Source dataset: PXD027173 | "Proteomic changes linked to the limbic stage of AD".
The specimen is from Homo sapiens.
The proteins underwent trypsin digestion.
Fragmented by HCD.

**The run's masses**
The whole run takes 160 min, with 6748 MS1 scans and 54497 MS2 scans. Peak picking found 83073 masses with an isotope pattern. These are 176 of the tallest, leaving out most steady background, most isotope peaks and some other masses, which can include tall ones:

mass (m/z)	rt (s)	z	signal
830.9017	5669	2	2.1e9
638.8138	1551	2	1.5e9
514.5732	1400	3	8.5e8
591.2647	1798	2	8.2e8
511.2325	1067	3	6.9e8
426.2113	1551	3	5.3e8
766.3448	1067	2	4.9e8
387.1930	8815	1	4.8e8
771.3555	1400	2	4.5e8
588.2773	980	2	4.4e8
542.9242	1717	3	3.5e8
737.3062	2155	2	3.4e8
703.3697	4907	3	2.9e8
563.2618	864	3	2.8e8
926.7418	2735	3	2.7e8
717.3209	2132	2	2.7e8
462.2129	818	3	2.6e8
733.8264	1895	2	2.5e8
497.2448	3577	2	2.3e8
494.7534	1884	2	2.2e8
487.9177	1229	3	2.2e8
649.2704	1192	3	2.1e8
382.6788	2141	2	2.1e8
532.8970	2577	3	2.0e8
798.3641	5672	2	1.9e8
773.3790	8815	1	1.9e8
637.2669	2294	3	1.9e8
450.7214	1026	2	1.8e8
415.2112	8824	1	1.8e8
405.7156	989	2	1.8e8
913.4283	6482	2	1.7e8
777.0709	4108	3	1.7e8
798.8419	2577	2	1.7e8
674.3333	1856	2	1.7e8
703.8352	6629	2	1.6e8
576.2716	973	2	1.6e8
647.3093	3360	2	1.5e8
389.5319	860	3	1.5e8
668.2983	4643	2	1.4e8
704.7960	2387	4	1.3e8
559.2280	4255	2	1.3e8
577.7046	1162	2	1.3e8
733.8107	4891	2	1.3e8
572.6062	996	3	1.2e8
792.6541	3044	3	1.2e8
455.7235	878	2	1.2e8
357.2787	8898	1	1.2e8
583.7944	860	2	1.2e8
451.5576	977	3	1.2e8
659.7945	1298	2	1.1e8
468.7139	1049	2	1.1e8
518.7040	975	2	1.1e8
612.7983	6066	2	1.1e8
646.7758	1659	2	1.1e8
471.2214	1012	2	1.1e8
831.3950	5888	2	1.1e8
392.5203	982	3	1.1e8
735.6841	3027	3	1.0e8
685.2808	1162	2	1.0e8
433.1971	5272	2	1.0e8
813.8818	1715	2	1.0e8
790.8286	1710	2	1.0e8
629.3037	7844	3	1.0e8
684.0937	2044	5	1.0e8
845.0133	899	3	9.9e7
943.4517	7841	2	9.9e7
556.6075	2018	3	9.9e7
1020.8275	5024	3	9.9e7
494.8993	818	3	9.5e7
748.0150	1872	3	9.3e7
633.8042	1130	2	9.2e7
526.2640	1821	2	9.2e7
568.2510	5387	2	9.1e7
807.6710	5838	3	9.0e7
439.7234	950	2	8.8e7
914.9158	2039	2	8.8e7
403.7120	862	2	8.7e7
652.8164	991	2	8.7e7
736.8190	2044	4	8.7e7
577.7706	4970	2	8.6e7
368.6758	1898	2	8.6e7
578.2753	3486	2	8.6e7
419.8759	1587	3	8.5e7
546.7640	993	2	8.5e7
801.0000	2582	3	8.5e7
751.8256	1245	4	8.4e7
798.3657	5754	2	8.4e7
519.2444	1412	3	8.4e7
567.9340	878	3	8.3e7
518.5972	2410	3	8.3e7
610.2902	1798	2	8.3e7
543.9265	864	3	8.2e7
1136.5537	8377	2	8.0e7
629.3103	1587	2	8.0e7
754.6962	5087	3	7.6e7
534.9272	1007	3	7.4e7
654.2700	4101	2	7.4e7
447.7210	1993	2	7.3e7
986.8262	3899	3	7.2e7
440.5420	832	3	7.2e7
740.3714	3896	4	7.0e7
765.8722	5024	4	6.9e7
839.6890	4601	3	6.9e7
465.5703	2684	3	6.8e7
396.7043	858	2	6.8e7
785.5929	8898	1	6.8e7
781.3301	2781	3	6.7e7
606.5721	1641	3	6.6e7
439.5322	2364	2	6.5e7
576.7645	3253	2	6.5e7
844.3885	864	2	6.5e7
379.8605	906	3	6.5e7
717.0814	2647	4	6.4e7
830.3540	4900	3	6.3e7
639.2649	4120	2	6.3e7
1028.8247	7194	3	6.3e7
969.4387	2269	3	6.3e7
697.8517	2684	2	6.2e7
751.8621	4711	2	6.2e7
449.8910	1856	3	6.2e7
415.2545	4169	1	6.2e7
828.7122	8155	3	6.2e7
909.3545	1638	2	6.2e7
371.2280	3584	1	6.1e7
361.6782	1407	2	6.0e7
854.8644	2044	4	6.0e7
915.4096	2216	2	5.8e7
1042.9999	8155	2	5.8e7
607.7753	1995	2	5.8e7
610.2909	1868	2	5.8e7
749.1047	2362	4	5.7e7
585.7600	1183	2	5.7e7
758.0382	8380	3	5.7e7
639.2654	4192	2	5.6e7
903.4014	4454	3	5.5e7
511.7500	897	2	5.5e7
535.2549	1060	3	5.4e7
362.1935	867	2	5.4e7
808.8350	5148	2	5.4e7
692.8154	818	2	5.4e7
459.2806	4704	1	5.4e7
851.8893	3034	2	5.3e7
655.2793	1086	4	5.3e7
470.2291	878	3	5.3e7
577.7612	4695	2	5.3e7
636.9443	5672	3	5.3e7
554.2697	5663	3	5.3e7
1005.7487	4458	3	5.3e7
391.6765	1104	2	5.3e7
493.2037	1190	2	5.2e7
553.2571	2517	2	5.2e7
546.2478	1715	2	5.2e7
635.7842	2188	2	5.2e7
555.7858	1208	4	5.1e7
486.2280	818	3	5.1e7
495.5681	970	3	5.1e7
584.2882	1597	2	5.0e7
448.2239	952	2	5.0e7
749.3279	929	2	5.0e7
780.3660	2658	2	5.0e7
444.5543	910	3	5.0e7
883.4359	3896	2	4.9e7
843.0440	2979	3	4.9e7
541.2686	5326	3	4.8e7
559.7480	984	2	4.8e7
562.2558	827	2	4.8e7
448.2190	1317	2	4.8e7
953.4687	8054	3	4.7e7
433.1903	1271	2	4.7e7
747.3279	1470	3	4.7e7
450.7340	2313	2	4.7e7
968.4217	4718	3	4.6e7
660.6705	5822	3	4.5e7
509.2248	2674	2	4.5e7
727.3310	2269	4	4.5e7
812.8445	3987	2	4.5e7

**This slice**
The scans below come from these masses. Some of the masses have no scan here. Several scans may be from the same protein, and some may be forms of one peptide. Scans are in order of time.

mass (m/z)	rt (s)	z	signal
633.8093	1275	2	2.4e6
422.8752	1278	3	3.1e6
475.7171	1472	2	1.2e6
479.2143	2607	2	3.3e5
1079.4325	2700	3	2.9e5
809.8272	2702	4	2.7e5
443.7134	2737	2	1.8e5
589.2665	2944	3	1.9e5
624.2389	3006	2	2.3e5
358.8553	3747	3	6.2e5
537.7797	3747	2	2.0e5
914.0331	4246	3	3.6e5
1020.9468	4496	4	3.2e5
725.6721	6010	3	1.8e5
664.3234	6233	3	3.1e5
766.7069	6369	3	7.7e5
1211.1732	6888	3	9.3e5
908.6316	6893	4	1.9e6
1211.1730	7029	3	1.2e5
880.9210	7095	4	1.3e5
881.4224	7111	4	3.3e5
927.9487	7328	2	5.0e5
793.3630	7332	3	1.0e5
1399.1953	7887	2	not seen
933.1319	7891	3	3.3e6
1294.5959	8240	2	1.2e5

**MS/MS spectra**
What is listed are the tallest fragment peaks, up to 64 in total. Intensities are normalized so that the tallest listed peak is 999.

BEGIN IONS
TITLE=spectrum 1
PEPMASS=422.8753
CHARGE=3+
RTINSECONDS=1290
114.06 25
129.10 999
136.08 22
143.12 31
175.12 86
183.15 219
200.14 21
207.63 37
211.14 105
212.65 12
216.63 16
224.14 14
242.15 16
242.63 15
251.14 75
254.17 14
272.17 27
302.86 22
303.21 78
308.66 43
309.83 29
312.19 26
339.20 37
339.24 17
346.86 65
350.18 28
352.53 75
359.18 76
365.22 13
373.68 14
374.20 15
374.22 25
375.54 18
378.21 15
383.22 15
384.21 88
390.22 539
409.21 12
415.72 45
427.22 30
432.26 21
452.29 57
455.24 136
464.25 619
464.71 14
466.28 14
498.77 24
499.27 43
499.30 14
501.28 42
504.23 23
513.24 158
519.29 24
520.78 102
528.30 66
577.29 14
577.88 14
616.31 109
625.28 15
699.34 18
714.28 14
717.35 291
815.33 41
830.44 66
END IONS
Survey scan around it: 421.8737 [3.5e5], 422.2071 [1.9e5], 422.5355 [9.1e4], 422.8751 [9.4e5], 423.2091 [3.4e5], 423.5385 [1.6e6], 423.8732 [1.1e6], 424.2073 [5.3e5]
Matches:
1. (ac)-AKPLTDS(ph)EKR (99%)
From: Glycogen phosphorylase, brain form (PYGB, P11216)
Peak labels: 175.12: y1, 303.21: y2, 432.26: y3, 216.63: y3 2+, 714.28: y5, 815.33: y6, 464.71: y7 2+, 513.24: y8 2+, 577.29: y9 2+, 114.06: b1, 242.15: b2, 339.20: b3, 452.29: b4, 207.63: y3-H2O 2+, 501.28: y4-H3PO4, 251.14: y4-H3PO4 2+, 616.31: y5-H3PO4, 308.66: y5-H3PO4 2+, 717.35: y6-H3PO4, 359.18: y6-H3PO4 2+, 830.44: y7-H3PO4, 415.72: y7-H3PO4 2+, 464.25: y8-H3PO4 2+, 504.23: y8-H2O 2+, 528.30: y9-H3PO4 2+, 224.14: b2-H2O, 390.22: parent-H3PO4 3+, 183.15: internal-PL-CO, 211.14: internal-PL, 312.19: internal-PLT, 339.24: internal-KPL, 427.22: internal-PLTD

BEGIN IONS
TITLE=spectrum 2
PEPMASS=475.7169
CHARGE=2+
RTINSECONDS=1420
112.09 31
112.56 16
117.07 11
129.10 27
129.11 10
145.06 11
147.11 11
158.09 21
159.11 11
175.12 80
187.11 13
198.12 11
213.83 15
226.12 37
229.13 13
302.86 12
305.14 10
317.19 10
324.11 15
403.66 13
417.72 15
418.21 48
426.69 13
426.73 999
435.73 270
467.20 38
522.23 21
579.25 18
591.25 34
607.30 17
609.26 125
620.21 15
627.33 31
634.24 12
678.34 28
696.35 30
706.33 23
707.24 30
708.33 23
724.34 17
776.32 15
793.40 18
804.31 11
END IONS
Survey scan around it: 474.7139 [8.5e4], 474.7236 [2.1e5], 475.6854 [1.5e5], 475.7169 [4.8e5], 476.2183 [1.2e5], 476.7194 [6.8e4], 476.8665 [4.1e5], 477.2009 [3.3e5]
Matches:
1. RS(ph)FYAAR (99%)
From: Opioid growth factor receptor-like protein 1 (OGFRL1, Q5TC84)
Peak labels: 175.12: y1, 317.19: y3, 627.33: y5, 324.11: b2, 634.24: b4, 776.32: b6, 158.09: y1-NH3, 229.13: y2-NH3, 696.35: y6-H3PO4, 607.30: b5-H3PO4, 678.34: b6-H3PO4, 129.11: a1, 426.73: parent-H3PO4 2+, 467.20: parent-NH3 2+, 112.09: Imm-R-NH3

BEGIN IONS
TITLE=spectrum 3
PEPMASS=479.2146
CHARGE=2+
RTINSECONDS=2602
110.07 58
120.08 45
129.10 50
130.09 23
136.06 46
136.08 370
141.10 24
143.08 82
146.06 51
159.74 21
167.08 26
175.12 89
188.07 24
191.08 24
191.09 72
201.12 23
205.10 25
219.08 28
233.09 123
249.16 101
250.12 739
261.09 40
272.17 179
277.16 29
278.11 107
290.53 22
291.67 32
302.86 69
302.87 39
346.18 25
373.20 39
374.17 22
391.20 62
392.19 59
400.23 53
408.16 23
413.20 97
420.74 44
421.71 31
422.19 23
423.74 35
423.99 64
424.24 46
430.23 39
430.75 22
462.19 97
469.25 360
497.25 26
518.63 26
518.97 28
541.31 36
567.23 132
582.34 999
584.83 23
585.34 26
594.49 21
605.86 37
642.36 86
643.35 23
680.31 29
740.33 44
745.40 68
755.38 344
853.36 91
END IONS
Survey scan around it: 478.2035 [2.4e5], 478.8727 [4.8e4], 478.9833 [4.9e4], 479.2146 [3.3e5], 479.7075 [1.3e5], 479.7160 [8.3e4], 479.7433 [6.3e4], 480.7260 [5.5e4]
Matches:
1. NYLS(ph)QPR (99%)
From: V-type proton ATPase subunit B, brain isoform (ATP6V1B2, P21281)
Peak labels: 175.12: y1, 272.17: y2, 400.23: y3, 567.23: y4, 680.31: y5, 422.19: y6 2+, 278.11: b2, 391.20: b3, 469.25: y4-H3PO4, 582.34: y5-H3PO4, 291.67: y5-H3PO4 2+, 745.40: y6-H3PO4, 373.20: y6-H3PO4 2+, 261.09: b2-NH3, 374.17: b3-NH3, 250.12: a2, 430.23: parent-H3PO4 2+, 249.16: internal-YL-CO, 277.16: internal-YL, 136.08: Imm-Y

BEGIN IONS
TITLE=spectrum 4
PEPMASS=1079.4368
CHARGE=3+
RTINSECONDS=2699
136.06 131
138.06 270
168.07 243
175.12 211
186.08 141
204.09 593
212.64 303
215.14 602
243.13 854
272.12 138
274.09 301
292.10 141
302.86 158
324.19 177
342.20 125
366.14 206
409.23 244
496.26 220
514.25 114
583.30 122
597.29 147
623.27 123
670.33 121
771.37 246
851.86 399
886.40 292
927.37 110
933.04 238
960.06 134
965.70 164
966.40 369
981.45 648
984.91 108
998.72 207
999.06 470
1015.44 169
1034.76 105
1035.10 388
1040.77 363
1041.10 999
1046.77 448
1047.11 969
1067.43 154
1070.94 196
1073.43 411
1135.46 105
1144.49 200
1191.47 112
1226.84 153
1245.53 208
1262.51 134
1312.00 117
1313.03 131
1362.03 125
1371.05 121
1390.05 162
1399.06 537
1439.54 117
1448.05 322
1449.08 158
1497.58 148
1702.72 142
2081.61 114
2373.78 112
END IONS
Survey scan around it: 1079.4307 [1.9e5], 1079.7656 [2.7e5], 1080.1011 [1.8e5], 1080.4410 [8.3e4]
Matches:
1. ELVGDTGS(ph)QEGDHEPSGSETEEDTSSSPHR (95%)
From: Small integral membrane protein 13 (SMIM13, P0DJ93)
Peak labels: 175.12: y1, 409.23: y3, 496.26: y4, 583.30: y5, 670.33: y6, 771.37: y7, 886.40: y8, 1015.44: y9, 1144.49: y10, 1245.53: y11, 623.27: y11 2+, 1702.72: y16, 851.86: y16 2+, 984.91: y18 2+, 1070.94: y20 2+, 1135.46: y21 2+, 1362.03: y25 2+, 1448.05: y27 2+, 965.70: y27 3+, 1497.58: y28 2+, 998.72: y28 3+, 243.13: b2, 342.20: b3, 514.25: b5, 1262.51: y24-H3PO4 2+, 1313.03: y25-H3PO4 2+, 1399.06: y27-H3PO4 2+, 1439.54: y27-NH3 2+, 324.19: b3-H2O, 597.29: b6-H2O, 215.14: a2, 1046.77: parent-H3PO4 3+, 1073.43: parent-H2O 3+, 272.12: internal-VGD, 999.06: y28 3+ M+1, 1047.11: parent-H3PO4 3+ M+1

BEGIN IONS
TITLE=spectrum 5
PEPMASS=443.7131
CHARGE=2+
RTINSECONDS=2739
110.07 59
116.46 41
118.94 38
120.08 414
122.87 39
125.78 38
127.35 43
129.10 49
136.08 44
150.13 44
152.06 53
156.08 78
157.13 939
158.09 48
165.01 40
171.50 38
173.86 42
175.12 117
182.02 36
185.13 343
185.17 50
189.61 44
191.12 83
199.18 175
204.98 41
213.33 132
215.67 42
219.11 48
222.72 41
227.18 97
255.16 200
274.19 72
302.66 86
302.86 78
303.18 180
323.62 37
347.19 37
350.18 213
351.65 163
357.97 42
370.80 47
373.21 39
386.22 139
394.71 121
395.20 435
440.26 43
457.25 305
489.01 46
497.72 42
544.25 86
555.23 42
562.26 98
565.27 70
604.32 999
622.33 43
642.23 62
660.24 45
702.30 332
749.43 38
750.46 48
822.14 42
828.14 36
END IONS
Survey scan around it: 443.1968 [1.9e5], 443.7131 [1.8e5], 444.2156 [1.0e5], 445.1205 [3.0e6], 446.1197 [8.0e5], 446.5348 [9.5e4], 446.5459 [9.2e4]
Matches:
1. AIFAT(ph)QR (40%)
2. ALFAT(ph)QR (40%)
3. something unlisted (20%)
These differ only by I and L, which have the same mass.
From: Glycogen [starch] synthase, muscle (GYS1, P13807) (or a close relative)
Peak labels, assuming the first: 175.12: y1, 303.18: y2, 555.23: y4, 702.30: y5, 351.65: y5 2+, 185.13: b2, 158.09: y1-NH3, 386.22: y3-H3PO4, 457.25: y4-H3PO4, 604.32: y5-H3PO4, 302.66: y5-H3PO4 2+, 157.13: a2, 191.12: internal-FA-CO, 219.11: internal-FA, 120.08: Imm-F

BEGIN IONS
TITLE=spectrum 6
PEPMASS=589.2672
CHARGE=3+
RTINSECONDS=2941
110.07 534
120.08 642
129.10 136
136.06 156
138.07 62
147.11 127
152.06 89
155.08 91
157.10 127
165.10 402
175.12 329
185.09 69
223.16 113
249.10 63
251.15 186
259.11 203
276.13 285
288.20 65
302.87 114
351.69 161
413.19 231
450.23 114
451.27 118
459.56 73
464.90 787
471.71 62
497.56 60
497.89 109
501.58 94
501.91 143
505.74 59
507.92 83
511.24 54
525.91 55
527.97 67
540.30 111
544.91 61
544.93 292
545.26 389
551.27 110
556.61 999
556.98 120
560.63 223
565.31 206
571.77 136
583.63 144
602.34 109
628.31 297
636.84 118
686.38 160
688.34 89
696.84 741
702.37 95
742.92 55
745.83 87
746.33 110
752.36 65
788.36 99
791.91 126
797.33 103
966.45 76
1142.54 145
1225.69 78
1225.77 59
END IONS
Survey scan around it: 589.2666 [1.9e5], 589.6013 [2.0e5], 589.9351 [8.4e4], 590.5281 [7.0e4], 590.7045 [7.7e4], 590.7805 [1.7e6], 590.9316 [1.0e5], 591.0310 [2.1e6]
Matches:
1. FQHLNES(ph)QHNYLR (99%)
From: Opioid growth factor receptor-like protein 1 (OGFRL1, Q5TC84)
Peak labels: 175.12: y1, 288.20: y2, 451.27: y3, 565.31: y4, 702.37: y5, 351.69: y5 2+, 745.83: y11 2+, 497.56: y11 3+, 276.13: b2, 413.19: b3, 450.23: y7-H3PO4 2+, 1142.54: y9-H3PO4, 571.77: y9-H3PO4 2+, 628.31: y10-H3PO4 2+, 696.84: y11-H3PO4 2+, 259.11: b2-NH3, 966.45: b8-H3PO4, 556.61: parent-H3PO4 3+, 223.16: internal-HL-CO, 251.15: internal-HL, 110.07: Imm-H, 120.08: Imm-F, 746.33: y11 2+ M+1

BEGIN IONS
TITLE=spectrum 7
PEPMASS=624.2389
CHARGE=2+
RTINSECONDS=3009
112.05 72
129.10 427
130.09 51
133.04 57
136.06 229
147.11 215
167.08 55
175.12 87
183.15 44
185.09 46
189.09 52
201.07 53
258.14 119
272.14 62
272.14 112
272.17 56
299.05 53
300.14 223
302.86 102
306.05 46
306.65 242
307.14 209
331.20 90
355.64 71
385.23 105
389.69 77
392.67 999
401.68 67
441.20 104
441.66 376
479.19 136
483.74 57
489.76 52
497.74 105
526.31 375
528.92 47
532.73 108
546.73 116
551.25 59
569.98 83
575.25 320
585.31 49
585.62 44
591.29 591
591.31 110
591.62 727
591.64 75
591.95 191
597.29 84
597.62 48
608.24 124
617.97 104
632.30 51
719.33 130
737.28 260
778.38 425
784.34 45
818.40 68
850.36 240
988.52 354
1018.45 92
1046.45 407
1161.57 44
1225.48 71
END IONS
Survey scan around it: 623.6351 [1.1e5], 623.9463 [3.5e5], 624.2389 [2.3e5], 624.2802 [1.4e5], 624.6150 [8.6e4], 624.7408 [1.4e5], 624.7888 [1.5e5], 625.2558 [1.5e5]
Matches:
1. MS(ph)VIEEGDC(cam)K (99%)
From: Glycogen phosphorylase, brain form (PYGB, P11216)
Peak labels: 147.11: y1, 307.14: y2, 479.19: y4, 608.24: y5, 737.28: y6, 850.36: y7, 299.05: b2, 129.10: y1-H2O, 130.09: y1-NH3, 1018.45: y9-H3PO4, 201.07: b2-H3PO4, 300.14: b3-H3PO4, 575.25: parent-H3PO4 2+, 133.04: Imm-C(cam)

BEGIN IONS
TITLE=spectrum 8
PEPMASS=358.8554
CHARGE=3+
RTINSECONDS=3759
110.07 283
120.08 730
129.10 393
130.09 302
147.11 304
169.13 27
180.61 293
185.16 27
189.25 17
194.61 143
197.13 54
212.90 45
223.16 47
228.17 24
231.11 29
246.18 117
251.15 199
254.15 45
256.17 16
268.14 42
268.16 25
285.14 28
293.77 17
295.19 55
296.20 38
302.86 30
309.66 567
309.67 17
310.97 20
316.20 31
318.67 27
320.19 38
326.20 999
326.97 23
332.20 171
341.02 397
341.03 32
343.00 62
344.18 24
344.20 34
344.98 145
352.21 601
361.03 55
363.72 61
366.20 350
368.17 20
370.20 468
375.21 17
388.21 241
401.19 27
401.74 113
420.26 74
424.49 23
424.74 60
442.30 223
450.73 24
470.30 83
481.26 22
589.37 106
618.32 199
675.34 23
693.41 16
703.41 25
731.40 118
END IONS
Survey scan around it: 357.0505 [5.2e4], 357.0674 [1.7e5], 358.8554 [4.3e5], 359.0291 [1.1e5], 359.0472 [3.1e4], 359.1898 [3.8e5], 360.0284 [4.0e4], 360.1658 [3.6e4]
Matches:
1. HLHFT(ph)LVK (99%)
From: Glycogen phosphorylase, brain form (PYGB, P11216) (or a close relative)
Peak labels: 147.11: y1, 246.18: y2, 344.18: y5 2+, 251.15: b2, 388.21: b3, 194.61: b3 2+, 268.14: b4 2+, 129.10: y1-H2O, 130.09: y1-NH3, 228.17: y2-H2O, 442.30: y4-H3PO4, 589.37: y5-H3PO4, 295.19: y5-H3PO4 2+, 363.72: y6-H3PO4 2+, 420.26: y7-H3PO4 2+, 370.20: b3-H2O, 618.32: b5-H3PO4, 309.66: b5-H3PO4 2+, 731.40: b6-H3PO4, 366.20: b6-H3PO4 2+, 223.16: a2, 326.20: parent-H3PO4 3+, 285.14: internal-HF, 110.07: Imm-H, 120.08: Imm-F

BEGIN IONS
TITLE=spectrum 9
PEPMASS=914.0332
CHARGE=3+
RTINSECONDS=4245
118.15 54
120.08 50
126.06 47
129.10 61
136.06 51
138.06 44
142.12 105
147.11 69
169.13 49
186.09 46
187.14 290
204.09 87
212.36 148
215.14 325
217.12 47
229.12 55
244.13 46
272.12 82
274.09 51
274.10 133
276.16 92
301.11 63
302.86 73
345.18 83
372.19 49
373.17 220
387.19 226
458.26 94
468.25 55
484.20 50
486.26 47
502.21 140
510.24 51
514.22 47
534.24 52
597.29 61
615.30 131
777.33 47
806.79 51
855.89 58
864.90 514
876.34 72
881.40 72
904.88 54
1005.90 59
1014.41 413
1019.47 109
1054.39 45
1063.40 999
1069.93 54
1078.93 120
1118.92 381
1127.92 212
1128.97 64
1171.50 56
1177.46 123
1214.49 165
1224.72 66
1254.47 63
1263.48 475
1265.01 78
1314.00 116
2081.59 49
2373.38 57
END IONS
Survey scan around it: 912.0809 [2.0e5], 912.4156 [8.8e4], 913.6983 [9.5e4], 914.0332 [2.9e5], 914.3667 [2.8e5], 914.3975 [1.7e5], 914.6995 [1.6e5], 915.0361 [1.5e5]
Matches:
1. ITGDVEPTDAESEWHS(ph)ENEEEEK (70%)
2. ITGDVEPTDAES(ph)EWHSENEEEEK (20%)
Positional isomers that this scan does not fully resolve.
From: Nucleosome assembly protein 1-like 4 (NAP1L4, Q99733)
Peak labels, assuming the first: 147.11: y1, 276.16: y2, 534.24: y4, 777.33: y6, 806.79: y12 2+, 1063.40: y17 2+, 1127.92: y18 2+, 1177.46: y19 2+, 1263.48: y21 2+, 1314.00: y22 2+, 876.34: y22 3+, 215.14: b2, 387.19: b4, 486.26: b5, 615.30: b6, 129.10: y1-H2O, 1014.41: y17-H3PO4 2+, 1054.39: y17-H2O 2+, 1078.93: y18-H3PO4 2+, 1118.92: y18-H2O 2+, 1214.49: y21-H3PO4 2+, 1254.47: y21-H2O 2+, 1265.01: y22-H3PO4 2+, 468.25: b5-H2O, 597.29: b6-H2O, 187.14: a2, 458.26: a5, 229.12: internal-VE, 272.12: internal-GDV, 274.10: internal-TGD, 373.17: internal-TGDV, 514.22: internal-PTDAE

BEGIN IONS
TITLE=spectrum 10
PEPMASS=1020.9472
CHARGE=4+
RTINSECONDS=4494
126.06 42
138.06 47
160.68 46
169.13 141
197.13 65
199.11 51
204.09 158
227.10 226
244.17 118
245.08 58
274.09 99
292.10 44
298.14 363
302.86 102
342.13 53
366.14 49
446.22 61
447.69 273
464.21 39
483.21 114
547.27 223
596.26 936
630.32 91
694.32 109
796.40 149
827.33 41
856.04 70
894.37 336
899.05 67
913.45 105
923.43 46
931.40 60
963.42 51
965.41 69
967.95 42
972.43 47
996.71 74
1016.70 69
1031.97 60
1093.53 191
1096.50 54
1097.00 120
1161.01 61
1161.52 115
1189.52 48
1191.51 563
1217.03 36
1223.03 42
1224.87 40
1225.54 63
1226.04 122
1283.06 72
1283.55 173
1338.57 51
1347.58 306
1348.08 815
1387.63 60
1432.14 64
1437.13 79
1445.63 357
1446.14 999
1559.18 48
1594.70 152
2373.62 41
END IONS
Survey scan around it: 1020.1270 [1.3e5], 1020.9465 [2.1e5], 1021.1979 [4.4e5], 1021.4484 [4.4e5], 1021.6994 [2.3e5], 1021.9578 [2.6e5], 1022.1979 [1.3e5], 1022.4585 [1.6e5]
Matches:
1. TKTDPAPMAPPPRGEEEEEEEEDEPVPEAPS(ph)PTQER (90%)
From: CAP-Gly domain-containing linker protein 3 (CLIP3, Q96DZ5)
Peak labels: 630.32: y5, 894.37: y7, 447.69: y7 2+, 965.41: y8, 483.21: y8 2+, 1191.51: y10, 596.26: y10 2+, 1387.63: y12, 694.32: y12 2+, 446.22: b4, 913.45: b9, 1031.97: b19 2+, 1096.50: b20 2+, 1161.01: b21 2+, 1225.54: b22 2+, 1283.06: b23 2+, 1347.58: b24 2+, 1445.63: b26 2+, 796.40: y7-H3PO4, 1093.53: y10-H3PO4, 547.27: y10-H3PO4 2+, 1217.03: b22-NH3 2+, 1338.57: b24-H2O 2+, 1437.13: b26-NH3 2+, 169.13: internal-PV-CO, 197.13: internal-PV, 199.11: internal-PT, 227.10: internal-EP, 245.08: internal-ED, 298.14: internal-PEA, 342.13: internal-DEP, 1097.00: b20 2+ M+1, 1161.52: b21 2+ M+1, 1226.04: b22 2+ M+1, 1283.55: b23 2+ M+1, 1348.08: b24 2+ M+1, 1446.14: b26 2+ M+1

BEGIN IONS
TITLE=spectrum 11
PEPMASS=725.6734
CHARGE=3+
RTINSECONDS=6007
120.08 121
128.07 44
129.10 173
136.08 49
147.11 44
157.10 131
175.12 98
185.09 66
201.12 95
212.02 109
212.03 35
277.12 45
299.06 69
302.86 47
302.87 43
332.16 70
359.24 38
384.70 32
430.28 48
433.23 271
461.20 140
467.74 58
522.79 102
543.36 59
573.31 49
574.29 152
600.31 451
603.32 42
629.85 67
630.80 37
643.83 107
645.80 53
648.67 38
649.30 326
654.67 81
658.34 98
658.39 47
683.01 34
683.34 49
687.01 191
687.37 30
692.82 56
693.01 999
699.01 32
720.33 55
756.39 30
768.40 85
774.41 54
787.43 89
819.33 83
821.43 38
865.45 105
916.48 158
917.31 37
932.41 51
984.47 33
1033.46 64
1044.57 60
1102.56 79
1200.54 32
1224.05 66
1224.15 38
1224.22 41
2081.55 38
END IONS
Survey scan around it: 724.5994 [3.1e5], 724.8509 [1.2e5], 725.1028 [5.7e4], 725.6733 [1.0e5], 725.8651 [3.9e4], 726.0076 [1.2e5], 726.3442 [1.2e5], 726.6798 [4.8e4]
Matches:
1. DSS(ph)REFDLTKEEDLAALR (55%)
2. DS(ph)SREFDLTKEEDLAALR (45%)
Positional isomers that this scan does not fully resolve.
From: Dynamin-like GTPase OPA1, mitochondrial (OPA1, O60313)
Peak labels, assuming the first: 175.12: y1, 359.24: y3, 430.28: y4, 543.36: y5, 658.39: y6, 787.43: y7, 916.48: y8, 1044.57: y9, 522.79: y9 2+, 573.31: y10 2+, 629.85: y11 2+, 687.37: y12 2+, 917.31: b7, 819.33: b7-H3PO4, 932.41: b8-H3PO4, 1033.46: b9-H3PO4, 645.80: b11-H3PO4 2+, 693.01: parent-H3PO4 3+, 120.08: Imm-F

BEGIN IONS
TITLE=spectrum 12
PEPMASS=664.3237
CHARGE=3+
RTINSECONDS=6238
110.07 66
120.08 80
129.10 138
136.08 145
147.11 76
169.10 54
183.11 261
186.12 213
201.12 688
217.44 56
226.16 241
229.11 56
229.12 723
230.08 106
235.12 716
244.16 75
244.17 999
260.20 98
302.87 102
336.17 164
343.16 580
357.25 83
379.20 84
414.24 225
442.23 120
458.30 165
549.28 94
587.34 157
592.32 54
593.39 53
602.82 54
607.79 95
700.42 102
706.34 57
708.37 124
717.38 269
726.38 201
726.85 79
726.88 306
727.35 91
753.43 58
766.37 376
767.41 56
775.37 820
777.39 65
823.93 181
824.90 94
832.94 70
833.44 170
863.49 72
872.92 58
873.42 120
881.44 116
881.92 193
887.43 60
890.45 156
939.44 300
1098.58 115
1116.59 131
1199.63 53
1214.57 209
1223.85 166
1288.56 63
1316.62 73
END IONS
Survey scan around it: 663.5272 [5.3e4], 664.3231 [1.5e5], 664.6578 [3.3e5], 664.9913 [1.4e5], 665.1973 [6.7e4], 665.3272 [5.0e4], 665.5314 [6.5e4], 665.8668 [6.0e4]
Matches:
1. LDNVPHTPSS(ph)YIETLPK (60%)
2. LDNVPHTPS(ph)SYIETLPK (40%)
Positional isomers that this scan does not fully resolve.
From: Nucleosome assembly protein 1-like 4 (NAP1L4, Q99733)
Peak labels, assuming the first: 147.11: y1, 244.17: y2, 357.25: y3, 458.30: y4, 587.34: y5, 700.42: y6, 863.49: y7, 1214.57: y10, 607.79: y10 2+, 726.85: y12 2+, 775.37: y13 2+, 824.90: y14 2+, 881.92: y15 2+, 939.44: y16 2+, 229.12: b2, 343.16: b3, 442.23: b4, 777.39: b7, 129.10: y1-H2O, 226.16: y2-H2O, 1116.59: y10-H3PO4, 726.38: y13-H3PO4 2+, 766.37: y13-H2O 2+, 832.94: y15-H3PO4 2+, 872.92: y15-H2O 2+, 873.42: y15-NH3 2+, 890.45: y16-H3PO4 2+, 201.12: a2, 414.24: a4, 230.08: internal-DN, 235.12: internal-PH, 336.17: internal-PHT, 110.07: Imm-H, 136.08: Imm-Y, 726.88: y13-H3PO4 2+ M+1, 727.35: y12 2+ M+1

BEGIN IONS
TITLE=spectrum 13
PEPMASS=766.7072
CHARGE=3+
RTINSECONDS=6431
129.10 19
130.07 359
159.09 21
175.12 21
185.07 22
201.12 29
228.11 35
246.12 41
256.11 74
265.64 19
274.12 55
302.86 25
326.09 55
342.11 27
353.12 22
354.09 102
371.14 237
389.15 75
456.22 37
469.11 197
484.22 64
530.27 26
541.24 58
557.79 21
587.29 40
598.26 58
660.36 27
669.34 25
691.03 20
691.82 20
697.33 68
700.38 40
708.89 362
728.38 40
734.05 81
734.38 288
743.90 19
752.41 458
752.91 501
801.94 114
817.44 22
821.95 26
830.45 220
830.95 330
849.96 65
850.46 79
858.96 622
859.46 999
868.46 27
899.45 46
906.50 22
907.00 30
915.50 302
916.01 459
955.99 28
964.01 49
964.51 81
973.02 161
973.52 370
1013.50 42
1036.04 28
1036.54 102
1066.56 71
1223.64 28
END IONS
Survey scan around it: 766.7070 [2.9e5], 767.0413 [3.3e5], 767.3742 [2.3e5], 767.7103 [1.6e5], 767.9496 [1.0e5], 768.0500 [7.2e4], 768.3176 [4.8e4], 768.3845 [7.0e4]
Matches:
1. S(ph)WDLGGVSPPRPTPALGPGSNR (99%)
From: PH and SEC7 domain-containing protein 1 (PSD, A5PKW4)
Peak labels: 175.12: y1, 530.27: y5, 265.64: y5 2+, 587.29: y6, 700.38: y7, 868.46: y9, 1066.56: y11, 660.36: y13 2+, 708.89: y14 2+, 752.41: y15 2+, 801.94: y16 2+, 830.45: y17 2+, 858.96: y18 2+, 915.50: y19 2+, 973.02: y20 2+, 354.09: b2, 469.11: b3, 850.46: y9-H2O, 743.90: y15-NH3 2+, 849.96: y18-H2O 2+, 906.50: y19-H2O 2+, 907.00: y19-NH3 2+, 964.01: y20-H2O 2+, 964.51: y20-NH3 2+, 256.11: b2-H3PO4, 371.14: b3-H3PO4, 484.22: b4-H3PO4, 541.24: b5-H3PO4, 598.26: b6-H3PO4, 697.33: b7-H3PO4, 1013.50: b21-H3PO4 2+, 326.09: a2, 734.05: parent-H3PO4 3+, 159.09: Imm-W, 752.91: y15 2+ M+1, 830.95: y17 2+ M+1, 859.46: y18 2+ M+1, 916.01: y19 2+ M+1, 973.52: y20 2+ M+1

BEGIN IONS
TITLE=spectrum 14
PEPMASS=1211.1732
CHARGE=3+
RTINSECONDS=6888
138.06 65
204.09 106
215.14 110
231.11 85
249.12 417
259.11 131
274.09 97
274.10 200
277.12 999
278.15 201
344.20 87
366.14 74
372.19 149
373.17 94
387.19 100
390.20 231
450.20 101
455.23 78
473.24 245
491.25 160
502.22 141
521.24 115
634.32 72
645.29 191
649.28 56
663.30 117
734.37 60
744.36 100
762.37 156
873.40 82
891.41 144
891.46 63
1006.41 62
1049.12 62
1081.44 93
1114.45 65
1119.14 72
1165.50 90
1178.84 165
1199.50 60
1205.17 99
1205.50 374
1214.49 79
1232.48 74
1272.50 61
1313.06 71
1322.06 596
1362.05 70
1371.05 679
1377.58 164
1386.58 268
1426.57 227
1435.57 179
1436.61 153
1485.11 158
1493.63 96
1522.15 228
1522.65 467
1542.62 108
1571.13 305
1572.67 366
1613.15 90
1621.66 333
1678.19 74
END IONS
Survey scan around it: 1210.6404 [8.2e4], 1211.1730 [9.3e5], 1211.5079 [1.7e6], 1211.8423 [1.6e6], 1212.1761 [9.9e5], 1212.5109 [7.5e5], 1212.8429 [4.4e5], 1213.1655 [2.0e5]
Matches:
1. EFITGDVEPTDAESEWHS(ph)ENEEEEKLAGDMK (95%)
From: Nucleosome assembly protein 1-like 4 (NAP1L4, Q99733)
Peak labels: 278.15: y2, 450.20: y4, 521.24: y5, 634.32: y6, 891.46: y8, 1006.41: y16 2+, 1114.45: y18 2+, 1214.49: y20 2+, 1371.05: y23 2+, 1485.11: y25 2+, 1542.62: y26 2+, 1571.13: y27 2+, 1621.66: y28 2+, 1081.44: y28 3+, 1678.19: y29 2+, 1119.14: y29 3+, 277.12: b2, 390.20: b3, 491.25: b4, 663.30: b6, 762.37: b7, 891.41: b8, 1165.50: y20-H3PO4 2+, 1322.06: y23-H3PO4 2+, 1362.05: y23-H2O 2+, 1493.63: y26-H3PO4 2+, 1522.15: y27-H3PO4 2+, 1572.67: y28-H3PO4 2+, 1613.15: y28-NH3 2+, 259.11: b2-H2O, 372.19: b3-H2O, 473.24: b4-H2O, 645.29: b6-H2O, 744.36: b7-H2O, 873.40: b8-H2O, 249.12: a2, 734.37: a7, 1205.17: parent-H2O 3+, 1205.50: parent-NH3 3+, 215.14: internal-IT, 274.10: internal-TGD, 373.17: internal-TGDV, 387.19: internal-EEK, 1522.65: y27-H3PO4 2+ M+1

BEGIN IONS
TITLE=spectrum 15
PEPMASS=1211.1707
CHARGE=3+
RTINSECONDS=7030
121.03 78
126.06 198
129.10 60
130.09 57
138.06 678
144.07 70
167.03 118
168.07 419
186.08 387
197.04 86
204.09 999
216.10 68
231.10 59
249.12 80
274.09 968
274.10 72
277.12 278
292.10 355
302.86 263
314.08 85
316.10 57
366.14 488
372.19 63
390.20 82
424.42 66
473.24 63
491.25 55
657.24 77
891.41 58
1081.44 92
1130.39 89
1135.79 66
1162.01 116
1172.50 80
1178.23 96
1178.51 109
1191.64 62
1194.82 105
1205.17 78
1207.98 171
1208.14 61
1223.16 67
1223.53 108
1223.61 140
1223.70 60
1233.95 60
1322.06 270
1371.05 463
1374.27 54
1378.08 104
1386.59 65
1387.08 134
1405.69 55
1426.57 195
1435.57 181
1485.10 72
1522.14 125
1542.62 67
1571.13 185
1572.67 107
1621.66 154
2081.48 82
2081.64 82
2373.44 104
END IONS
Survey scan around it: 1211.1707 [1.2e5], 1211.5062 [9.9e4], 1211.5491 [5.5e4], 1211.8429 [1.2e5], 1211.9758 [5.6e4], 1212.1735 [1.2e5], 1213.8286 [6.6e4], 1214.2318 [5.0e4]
Matches:
1. EFITGDVEPTDAESEWHS(ph)ENEEEEKLAGDMK (35%)
2. EFITGDVEPTDAES(ph)EWHSENEEEEKLAGDMK (20%)
3. something unlisted (45%)
Positional isomers that this scan does not fully resolve.
From: Nucleosome assembly protein 1-like 4 (NAP1L4, Q99733), if the peptide is right
Peak labels, assuming the first: 1371.05: y23 2+, 1485.10: y25 2+, 1542.62: y26 2+, 1571.13: y27 2+, 1621.66: y28 2+, 1081.44: y28 3+, 277.12: b2, 390.20: b3, 491.25: b4, 891.41: b8, 129.10: y1-H2O, 130.09: y1-NH3, 1322.06: y23-H3PO4 2+, 1522.14: y27-H3PO4 2+, 1572.67: y28-H3PO4 2+, 372.19: b3-H2O, 473.24: b4-H2O, 249.12: a2, 1178.51: parent-H3PO4 3+, 1205.17: parent-H2O 3+, 274.10: internal-TGD

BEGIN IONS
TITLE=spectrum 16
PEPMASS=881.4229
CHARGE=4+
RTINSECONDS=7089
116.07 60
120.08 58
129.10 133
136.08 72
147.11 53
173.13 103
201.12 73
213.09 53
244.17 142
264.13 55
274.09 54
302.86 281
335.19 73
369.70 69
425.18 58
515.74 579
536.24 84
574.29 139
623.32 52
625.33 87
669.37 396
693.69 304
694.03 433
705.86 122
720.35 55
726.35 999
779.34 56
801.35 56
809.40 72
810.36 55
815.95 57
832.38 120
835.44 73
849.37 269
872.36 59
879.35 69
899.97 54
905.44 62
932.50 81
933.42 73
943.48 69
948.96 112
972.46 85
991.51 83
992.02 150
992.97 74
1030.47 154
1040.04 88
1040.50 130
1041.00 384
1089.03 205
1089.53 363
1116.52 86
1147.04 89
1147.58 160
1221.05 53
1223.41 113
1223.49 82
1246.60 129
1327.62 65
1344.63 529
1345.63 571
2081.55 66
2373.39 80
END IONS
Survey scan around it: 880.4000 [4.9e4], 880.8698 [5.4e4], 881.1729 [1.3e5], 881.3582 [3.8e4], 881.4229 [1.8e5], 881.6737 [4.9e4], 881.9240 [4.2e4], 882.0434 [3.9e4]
Matches:
1. AKWEFFYGSLDPPSSGAKPPEQAPPS(ph)PPGVGSR isolated at M+2 (75%)
2. AKWEFFYGSLDPPSSGAKPPEQ(deam)APPS(ph)PPGVGSR isolated at M+1 (10%)
Either deamidation, or the instrument picked a heavier isotope.
From: PH and SEC7 domain-containing protein 1 (PSD, A5PKW4)
Peak labels, assuming the first: 669.37: y7, 335.19: y7 2+, 933.42: y9, 1030.47: y10, 515.74: y10 2+, 1040.50: y21 2+, 1089.03: y22 2+, 726.35: y22 3+, 1246.60: y25 2+, 809.40: b6, 972.46: b7, 1116.52: b9, 1344.63: b11, 369.70: y8-H3PO4 2+, 835.44: y9-H3PO4, 932.50: y10-H3PO4, 991.51: y21-H3PO4 2+, 1040.04: y22-H3PO4 2+, 173.13: internal-SL-CO, 201.12: internal-SL, 213.09: internal-DP, 120.08: Imm-F, 136.08: Imm-Y, 992.02: y21-H3PO4 2+ M+1, 1041.00: y21 2+ M+1, 1089.53: y22 2+ M+1, 1345.63: b11 M+1

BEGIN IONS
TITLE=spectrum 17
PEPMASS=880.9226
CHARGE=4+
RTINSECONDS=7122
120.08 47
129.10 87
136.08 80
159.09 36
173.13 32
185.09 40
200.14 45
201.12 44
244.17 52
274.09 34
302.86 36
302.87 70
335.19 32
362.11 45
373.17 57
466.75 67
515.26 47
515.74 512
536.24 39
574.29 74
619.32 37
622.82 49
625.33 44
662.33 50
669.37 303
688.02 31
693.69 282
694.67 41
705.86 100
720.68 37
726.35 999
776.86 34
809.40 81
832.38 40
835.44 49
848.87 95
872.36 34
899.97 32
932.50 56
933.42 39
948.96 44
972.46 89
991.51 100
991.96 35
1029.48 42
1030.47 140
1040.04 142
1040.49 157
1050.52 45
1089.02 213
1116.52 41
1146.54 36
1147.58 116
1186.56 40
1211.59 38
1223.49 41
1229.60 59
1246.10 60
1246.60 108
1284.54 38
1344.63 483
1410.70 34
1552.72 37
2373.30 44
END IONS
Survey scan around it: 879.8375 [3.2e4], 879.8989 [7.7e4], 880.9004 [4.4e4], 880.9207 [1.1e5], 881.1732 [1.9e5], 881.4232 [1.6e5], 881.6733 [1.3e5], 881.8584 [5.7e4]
Matches:
1. AKWEFFYGSLDPPSSGAKPPEQAPPS(ph)PPGVGSR (99%)
From: PH and SEC7 domain-containing protein 1 (PSD, A5PKW4)
Peak labels: 669.37: y7, 335.19: y7 2+, 933.42: y9, 1030.47: y10, 515.74: y10 2+, 1552.72: y15, 776.86: y15 2+, 991.96: y20 2+, 1040.49: y21 2+, 1089.02: y22 2+, 726.35: y22 3+, 1246.60: y25 2+, 200.14: b2, 515.26: b4, 662.33: b5, 809.40: b6, 972.46: b7, 1029.48: b8, 1116.52: b9, 1229.60: b10, 1344.63: b11, 1246.10: b23 2+, 835.44: y9-H3PO4, 932.50: y10-H3PO4, 466.75: y10-H3PO4 2+, 991.51: y21-H3PO4 2+, 1040.04: y22-H3PO4 2+, 1211.59: b10-H2O, 173.13: internal-SL-CO, 185.09: internal-PS, 201.12: internal-SL, 362.11: internal-PPS(ph), 373.17: internal-GSLD, 120.08: Imm-F, 136.08: Imm-Y, 159.09: Imm-W

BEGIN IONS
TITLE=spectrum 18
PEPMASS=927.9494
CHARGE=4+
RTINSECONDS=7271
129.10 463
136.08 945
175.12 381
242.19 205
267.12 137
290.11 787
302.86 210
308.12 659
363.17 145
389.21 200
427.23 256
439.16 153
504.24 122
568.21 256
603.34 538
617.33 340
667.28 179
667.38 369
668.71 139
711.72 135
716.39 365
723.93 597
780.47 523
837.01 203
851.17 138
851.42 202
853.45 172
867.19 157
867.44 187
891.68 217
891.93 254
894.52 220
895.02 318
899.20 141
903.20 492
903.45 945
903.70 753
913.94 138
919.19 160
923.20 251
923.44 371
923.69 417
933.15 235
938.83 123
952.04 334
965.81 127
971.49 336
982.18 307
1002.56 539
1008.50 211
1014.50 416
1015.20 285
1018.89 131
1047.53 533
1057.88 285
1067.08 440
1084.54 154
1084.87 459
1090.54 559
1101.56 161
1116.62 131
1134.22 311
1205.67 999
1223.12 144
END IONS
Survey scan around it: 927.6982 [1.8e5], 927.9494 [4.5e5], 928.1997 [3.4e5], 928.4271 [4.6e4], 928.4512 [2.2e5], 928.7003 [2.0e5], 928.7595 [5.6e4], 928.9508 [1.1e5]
Matches: unknown

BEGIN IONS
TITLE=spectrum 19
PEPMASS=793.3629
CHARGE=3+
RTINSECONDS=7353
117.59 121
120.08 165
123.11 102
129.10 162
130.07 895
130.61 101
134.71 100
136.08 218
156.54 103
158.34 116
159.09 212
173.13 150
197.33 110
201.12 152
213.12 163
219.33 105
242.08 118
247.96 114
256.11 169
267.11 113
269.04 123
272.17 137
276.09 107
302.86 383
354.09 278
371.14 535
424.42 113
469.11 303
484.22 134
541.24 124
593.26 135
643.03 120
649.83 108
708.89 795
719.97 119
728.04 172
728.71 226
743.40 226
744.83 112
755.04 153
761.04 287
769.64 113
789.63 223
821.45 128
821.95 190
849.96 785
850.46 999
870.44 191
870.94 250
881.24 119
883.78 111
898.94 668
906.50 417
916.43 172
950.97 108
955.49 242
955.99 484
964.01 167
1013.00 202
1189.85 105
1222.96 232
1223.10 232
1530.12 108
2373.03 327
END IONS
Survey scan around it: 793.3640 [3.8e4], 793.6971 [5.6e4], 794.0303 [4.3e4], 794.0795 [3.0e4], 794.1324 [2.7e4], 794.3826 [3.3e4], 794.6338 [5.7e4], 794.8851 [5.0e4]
Against scan 13, this peptide measures about 79.97 Da heavier. Recurring here: that scan's b2, b3 and y14 2+. Shifted by that mass, divided by the ion's charge: scan 13's y17 2+ to 870.44, y18 2+ to 898.94, y19 2+ to 955.49, y20 2+ to 1013.00.
Matches:
1. S(ph)WDLGGVS(ph)PPRPTPALGPGSNR (85%)
2. something unlisted (15%)
From: PH and SEC7 domain-containing protein 1 (PSD, A5PKW4)
Peak labels: 708.89: y14 2+, 870.44: y17 2+, 898.94: y18 2+, 955.49: y19 2+, 1013.00: y20 2+, 354.09: b2, 469.11: b3, 850.46: y9-H2O, 743.40: y15-H3PO4 2+, 821.45: y17-H3PO4 2+, 849.96: y18-H3PO4 2+, 906.50: y19-H3PO4 2+, 964.01: y20-H3PO4 2+, 256.11: b2-H3PO4, 371.14: b3-H3PO4, 484.22: b4-H3PO4, 541.24: b5-H3PO4, 159.09: Imm-W, 821.95: y17-H3PO4 2+ M+1, 870.94: y17 2+ M+1, 955.99: y19 2+ M+1

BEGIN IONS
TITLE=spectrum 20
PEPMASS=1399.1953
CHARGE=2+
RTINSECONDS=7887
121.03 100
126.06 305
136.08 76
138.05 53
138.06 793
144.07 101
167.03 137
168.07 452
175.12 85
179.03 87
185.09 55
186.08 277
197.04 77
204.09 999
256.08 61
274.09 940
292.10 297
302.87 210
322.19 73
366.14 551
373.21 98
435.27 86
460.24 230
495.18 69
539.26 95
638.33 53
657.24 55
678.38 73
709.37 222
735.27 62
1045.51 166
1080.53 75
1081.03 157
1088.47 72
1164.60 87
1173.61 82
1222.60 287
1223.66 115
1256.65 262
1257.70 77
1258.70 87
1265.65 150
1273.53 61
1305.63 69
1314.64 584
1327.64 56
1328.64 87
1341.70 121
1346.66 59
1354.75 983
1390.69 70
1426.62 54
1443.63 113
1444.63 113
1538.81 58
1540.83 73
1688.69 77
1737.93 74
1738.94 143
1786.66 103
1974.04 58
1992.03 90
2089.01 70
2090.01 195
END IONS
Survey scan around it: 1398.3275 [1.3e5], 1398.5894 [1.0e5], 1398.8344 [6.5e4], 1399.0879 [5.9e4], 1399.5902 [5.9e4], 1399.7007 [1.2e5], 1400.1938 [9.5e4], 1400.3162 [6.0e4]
Matches:
1. VAPSPWAPSS(ph)PTGQPPPGAQSSVVIFR (65%)
2. VAPSPWAPS(ph)SPTGQPPPGAQSSVVIFR (25%)
Positional isomers that this scan does not fully resolve.
From: PH and SEC7 domain-containing protein 1 (PSD, A5PKW4)
Peak labels, assuming the first: 175.12: y1, 322.19: y2, 435.27: y3, 1257.70: y12, 1354.75: y13, 1737.93: y17, 2089.01: y20, 1080.53: y21 2+, 638.33: b6, 709.37: b7, 1443.63: b14, 1305.63: y25-NH3 2+, 1426.62: b14-NH3, 1390.69: parent-NH3 2+, 1081.03: y21 2+ M+1, 1258.70: y12 M+1, 1444.63: b14 M+1, 1738.94: y17 M+1

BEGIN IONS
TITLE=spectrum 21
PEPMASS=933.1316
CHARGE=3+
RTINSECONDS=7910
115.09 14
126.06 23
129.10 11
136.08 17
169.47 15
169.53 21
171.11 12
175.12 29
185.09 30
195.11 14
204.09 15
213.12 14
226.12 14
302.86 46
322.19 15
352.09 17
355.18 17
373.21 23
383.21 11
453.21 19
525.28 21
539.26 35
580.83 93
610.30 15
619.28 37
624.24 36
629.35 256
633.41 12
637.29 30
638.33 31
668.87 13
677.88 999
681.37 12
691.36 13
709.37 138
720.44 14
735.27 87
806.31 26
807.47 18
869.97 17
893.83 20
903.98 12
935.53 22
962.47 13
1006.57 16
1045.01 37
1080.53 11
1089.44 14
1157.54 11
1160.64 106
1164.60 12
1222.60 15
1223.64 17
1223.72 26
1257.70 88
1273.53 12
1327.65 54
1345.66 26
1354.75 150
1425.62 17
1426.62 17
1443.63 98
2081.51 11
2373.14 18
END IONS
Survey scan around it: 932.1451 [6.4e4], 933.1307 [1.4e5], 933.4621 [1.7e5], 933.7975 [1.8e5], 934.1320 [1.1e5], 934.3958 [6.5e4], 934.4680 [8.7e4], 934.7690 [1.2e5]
Matches:
1. VAPSPWAPSS(ph)PTGQPPPGAQSSVVIFR (90%)
2. VAPSPWAPSSPT(ph)GQPPPGAQSSVVIFR (5%)
Positional isomers that this scan does not fully resolve.
From: PH and SEC7 domain-containing protein 1 (PSD, A5PKW4)
Peak labels, assuming the first: 175.12: y1, 322.19: y2, 633.41: y5, 720.44: y6, 807.47: y7, 935.53: y8, 1006.57: y9, 1160.64: y11, 580.83: y11 2+, 1257.70: y12, 629.35: y12 2+, 1354.75: y13, 677.88: y13 2+, 1045.01: y20 2+, 1080.53: y21 2+, 171.11: b2, 638.33: b6, 709.37: b7, 1443.63: b14, 668.87: y13-H2O 2+, 903.98: y18-H3PO4 2+, 691.36: b7-H2O, 962.47: b10-H3PO4, 1345.66: b14-H3PO4, 1425.62: b14-H2O, 1426.62: b14-NH3, 681.37: a7, 185.09: internal-PS, 195.11: internal-PP, 226.12: internal-QP, 352.09: internal-PSS(ph), 355.18: internal-PWA, 373.21: internal-SSVV, 539.26: internal-PSPWA

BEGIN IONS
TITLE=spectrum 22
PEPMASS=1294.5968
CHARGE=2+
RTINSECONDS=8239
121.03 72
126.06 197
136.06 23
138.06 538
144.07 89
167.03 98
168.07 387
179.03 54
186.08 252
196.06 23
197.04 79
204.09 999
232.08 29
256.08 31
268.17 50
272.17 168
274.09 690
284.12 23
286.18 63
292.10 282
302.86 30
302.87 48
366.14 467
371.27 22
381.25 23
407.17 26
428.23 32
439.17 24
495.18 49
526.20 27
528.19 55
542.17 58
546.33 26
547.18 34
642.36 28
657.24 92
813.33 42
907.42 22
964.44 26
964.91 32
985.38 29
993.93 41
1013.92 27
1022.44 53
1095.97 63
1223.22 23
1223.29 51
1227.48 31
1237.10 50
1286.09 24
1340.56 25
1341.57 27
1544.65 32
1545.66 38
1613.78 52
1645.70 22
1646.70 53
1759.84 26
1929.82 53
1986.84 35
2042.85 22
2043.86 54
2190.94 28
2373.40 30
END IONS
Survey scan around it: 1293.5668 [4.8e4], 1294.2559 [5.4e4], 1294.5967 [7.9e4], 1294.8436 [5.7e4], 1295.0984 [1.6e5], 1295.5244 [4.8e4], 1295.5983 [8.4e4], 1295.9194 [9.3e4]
Matches:
1. LATLFGGPADTGFLNQGDTWSS(ph)PR (90%)
From: PH and SEC7 domain-containing protein 1 (PSD, A5PKW4)
Peak labels: 272.17: y2, 439.17: y3, 526.20: y4, 813.33: y6, 985.38: y8, 1227.48: y10, 1340.56: y11, 1544.65: y13, 1645.70: y14, 964.91: y17 2+, 2042.85: y19, 286.18: b3, 546.33: b5, 428.23: y4-H3PO4, 268.17: b3-H2O, 381.25: b4-H2O, 642.36: b7-H2O, 1286.09: parent-NH3 2+, 1341.57: y11 M+1, 1545.66: y13 M+1

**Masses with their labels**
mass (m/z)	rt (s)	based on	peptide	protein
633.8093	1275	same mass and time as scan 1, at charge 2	(ac)-AKPLTDS(ph)EKR	PYGB
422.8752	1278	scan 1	(ac)-AKPLTDS(ph)EKR	PYGB
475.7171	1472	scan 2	RS(ph)FYAAR	OGFRL1
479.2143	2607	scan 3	NYLS(ph)QPR	ATP6V1B2
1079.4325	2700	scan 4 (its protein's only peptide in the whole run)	ELVGDTGS(ph)QEGDHEPSGSETEEDTSSSPHR	SMIM13 (rests on one peptide)
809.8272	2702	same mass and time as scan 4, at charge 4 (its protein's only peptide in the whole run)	ELVGDTGS(ph)QEGDHEPSGSETEEDTSSSPHR	SMIM13 (rests on one peptide)
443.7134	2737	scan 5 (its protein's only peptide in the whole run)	AIFAT(ph)QR (I or L uncertain)	GYS1 (or a close relative) (rests on one peptide)
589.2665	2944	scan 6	FQHLNES(ph)QHNYLR	OGFRL1
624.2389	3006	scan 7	MS(ph)VIEEGDC(cam)K	PYGB
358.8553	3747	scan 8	HLHFT(ph)LVK	PYGB (or a close relative)
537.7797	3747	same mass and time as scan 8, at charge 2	HLHFT(ph)LVK	PYGB (or a close relative)
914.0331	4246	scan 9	ITGDVEPTDAESEWHS(ph)ENEEEEK (site uncertain)	NAP1L4
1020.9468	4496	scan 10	TKTDPAPMAPPPRGEEEEEEEEDEPVPEAPS(ph)PTQER	CLIP3
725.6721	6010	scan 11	DSS(ph)REFDLTKEEDLAALR (site uncertain)	OPA1
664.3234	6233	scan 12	LDNVPHTPSS(ph)YIETLPK (site uncertain)	NAP1L4
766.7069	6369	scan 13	S(ph)WDLGGVSPPRPTPALGPGSNR	PSD
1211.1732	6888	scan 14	EFITGDVEPTDAESEWHS(ph)ENEEEEKLAGDMK	NAP1L4
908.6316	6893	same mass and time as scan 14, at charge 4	EFITGDVEPTDAESEWHS(ph)ENEEEEKLAGDMK	NAP1L4
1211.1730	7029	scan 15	EFITGDVEPTDAESEWHS(ph)ENEEEEKLAGDMK (only a guess)	NAP1L4, if the peptide is right
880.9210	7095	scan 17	AKWEFFYGSLDPPSSGAKPPEQAPPS(ph)PPGVGSR	PSD
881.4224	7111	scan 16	AKWEFFYGSLDPPSSGAKPPEQAPPS(ph)PPGVGSR isolated at M+2 (uncertain)	PSD
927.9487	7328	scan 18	unknown	-
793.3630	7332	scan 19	S(ph)WDLGGVS(ph)PPRPTPALGPGSNR	PSD
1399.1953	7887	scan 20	VAPSPWAPSS(ph)PTGQPPPGAQSSVVIFR (site uncertain)	PSD
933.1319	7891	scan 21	VAPSPWAPSS(ph)PTGQPPPGAQSSVVIFR (site uncertain)	PSD
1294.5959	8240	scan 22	LATLFGGPADTGFLNQGDTWSS(ph)PR	PSD

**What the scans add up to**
- Scans 1, 7 and 8: 3 peptides of Glycogen phosphorylase, brain form (PYGB, P11216). These scans cover residues 2-11, 35-42 and 429-438 of its 843 residues. 1 of the peptides could also come from a close relative.
- Scans 2 and 6: 2 peptides of Opioid growth factor receptor-like protein 1 (OGFRL1, Q5TC84). These scans cover residues 91-97 and 226-238 of its 451 residues.
- Scans 9, 12 and 14: 3 peptides of Nucleosome assembly protein 1-like 4 (NAP1L4, Q99733). These scans cover residues 45-61 and 108-138 of its 375 residues. Scan 15 may belong here too.
- Scans 13, 16, 17, 19, 20, 21 and 22: 4 peptides of PH and SEC7 domain-containing protein 1 (PSD, A5PKW4). These scans cover residues 78-104, 126-147, 203-226 and 238-270 of its 1024 residues.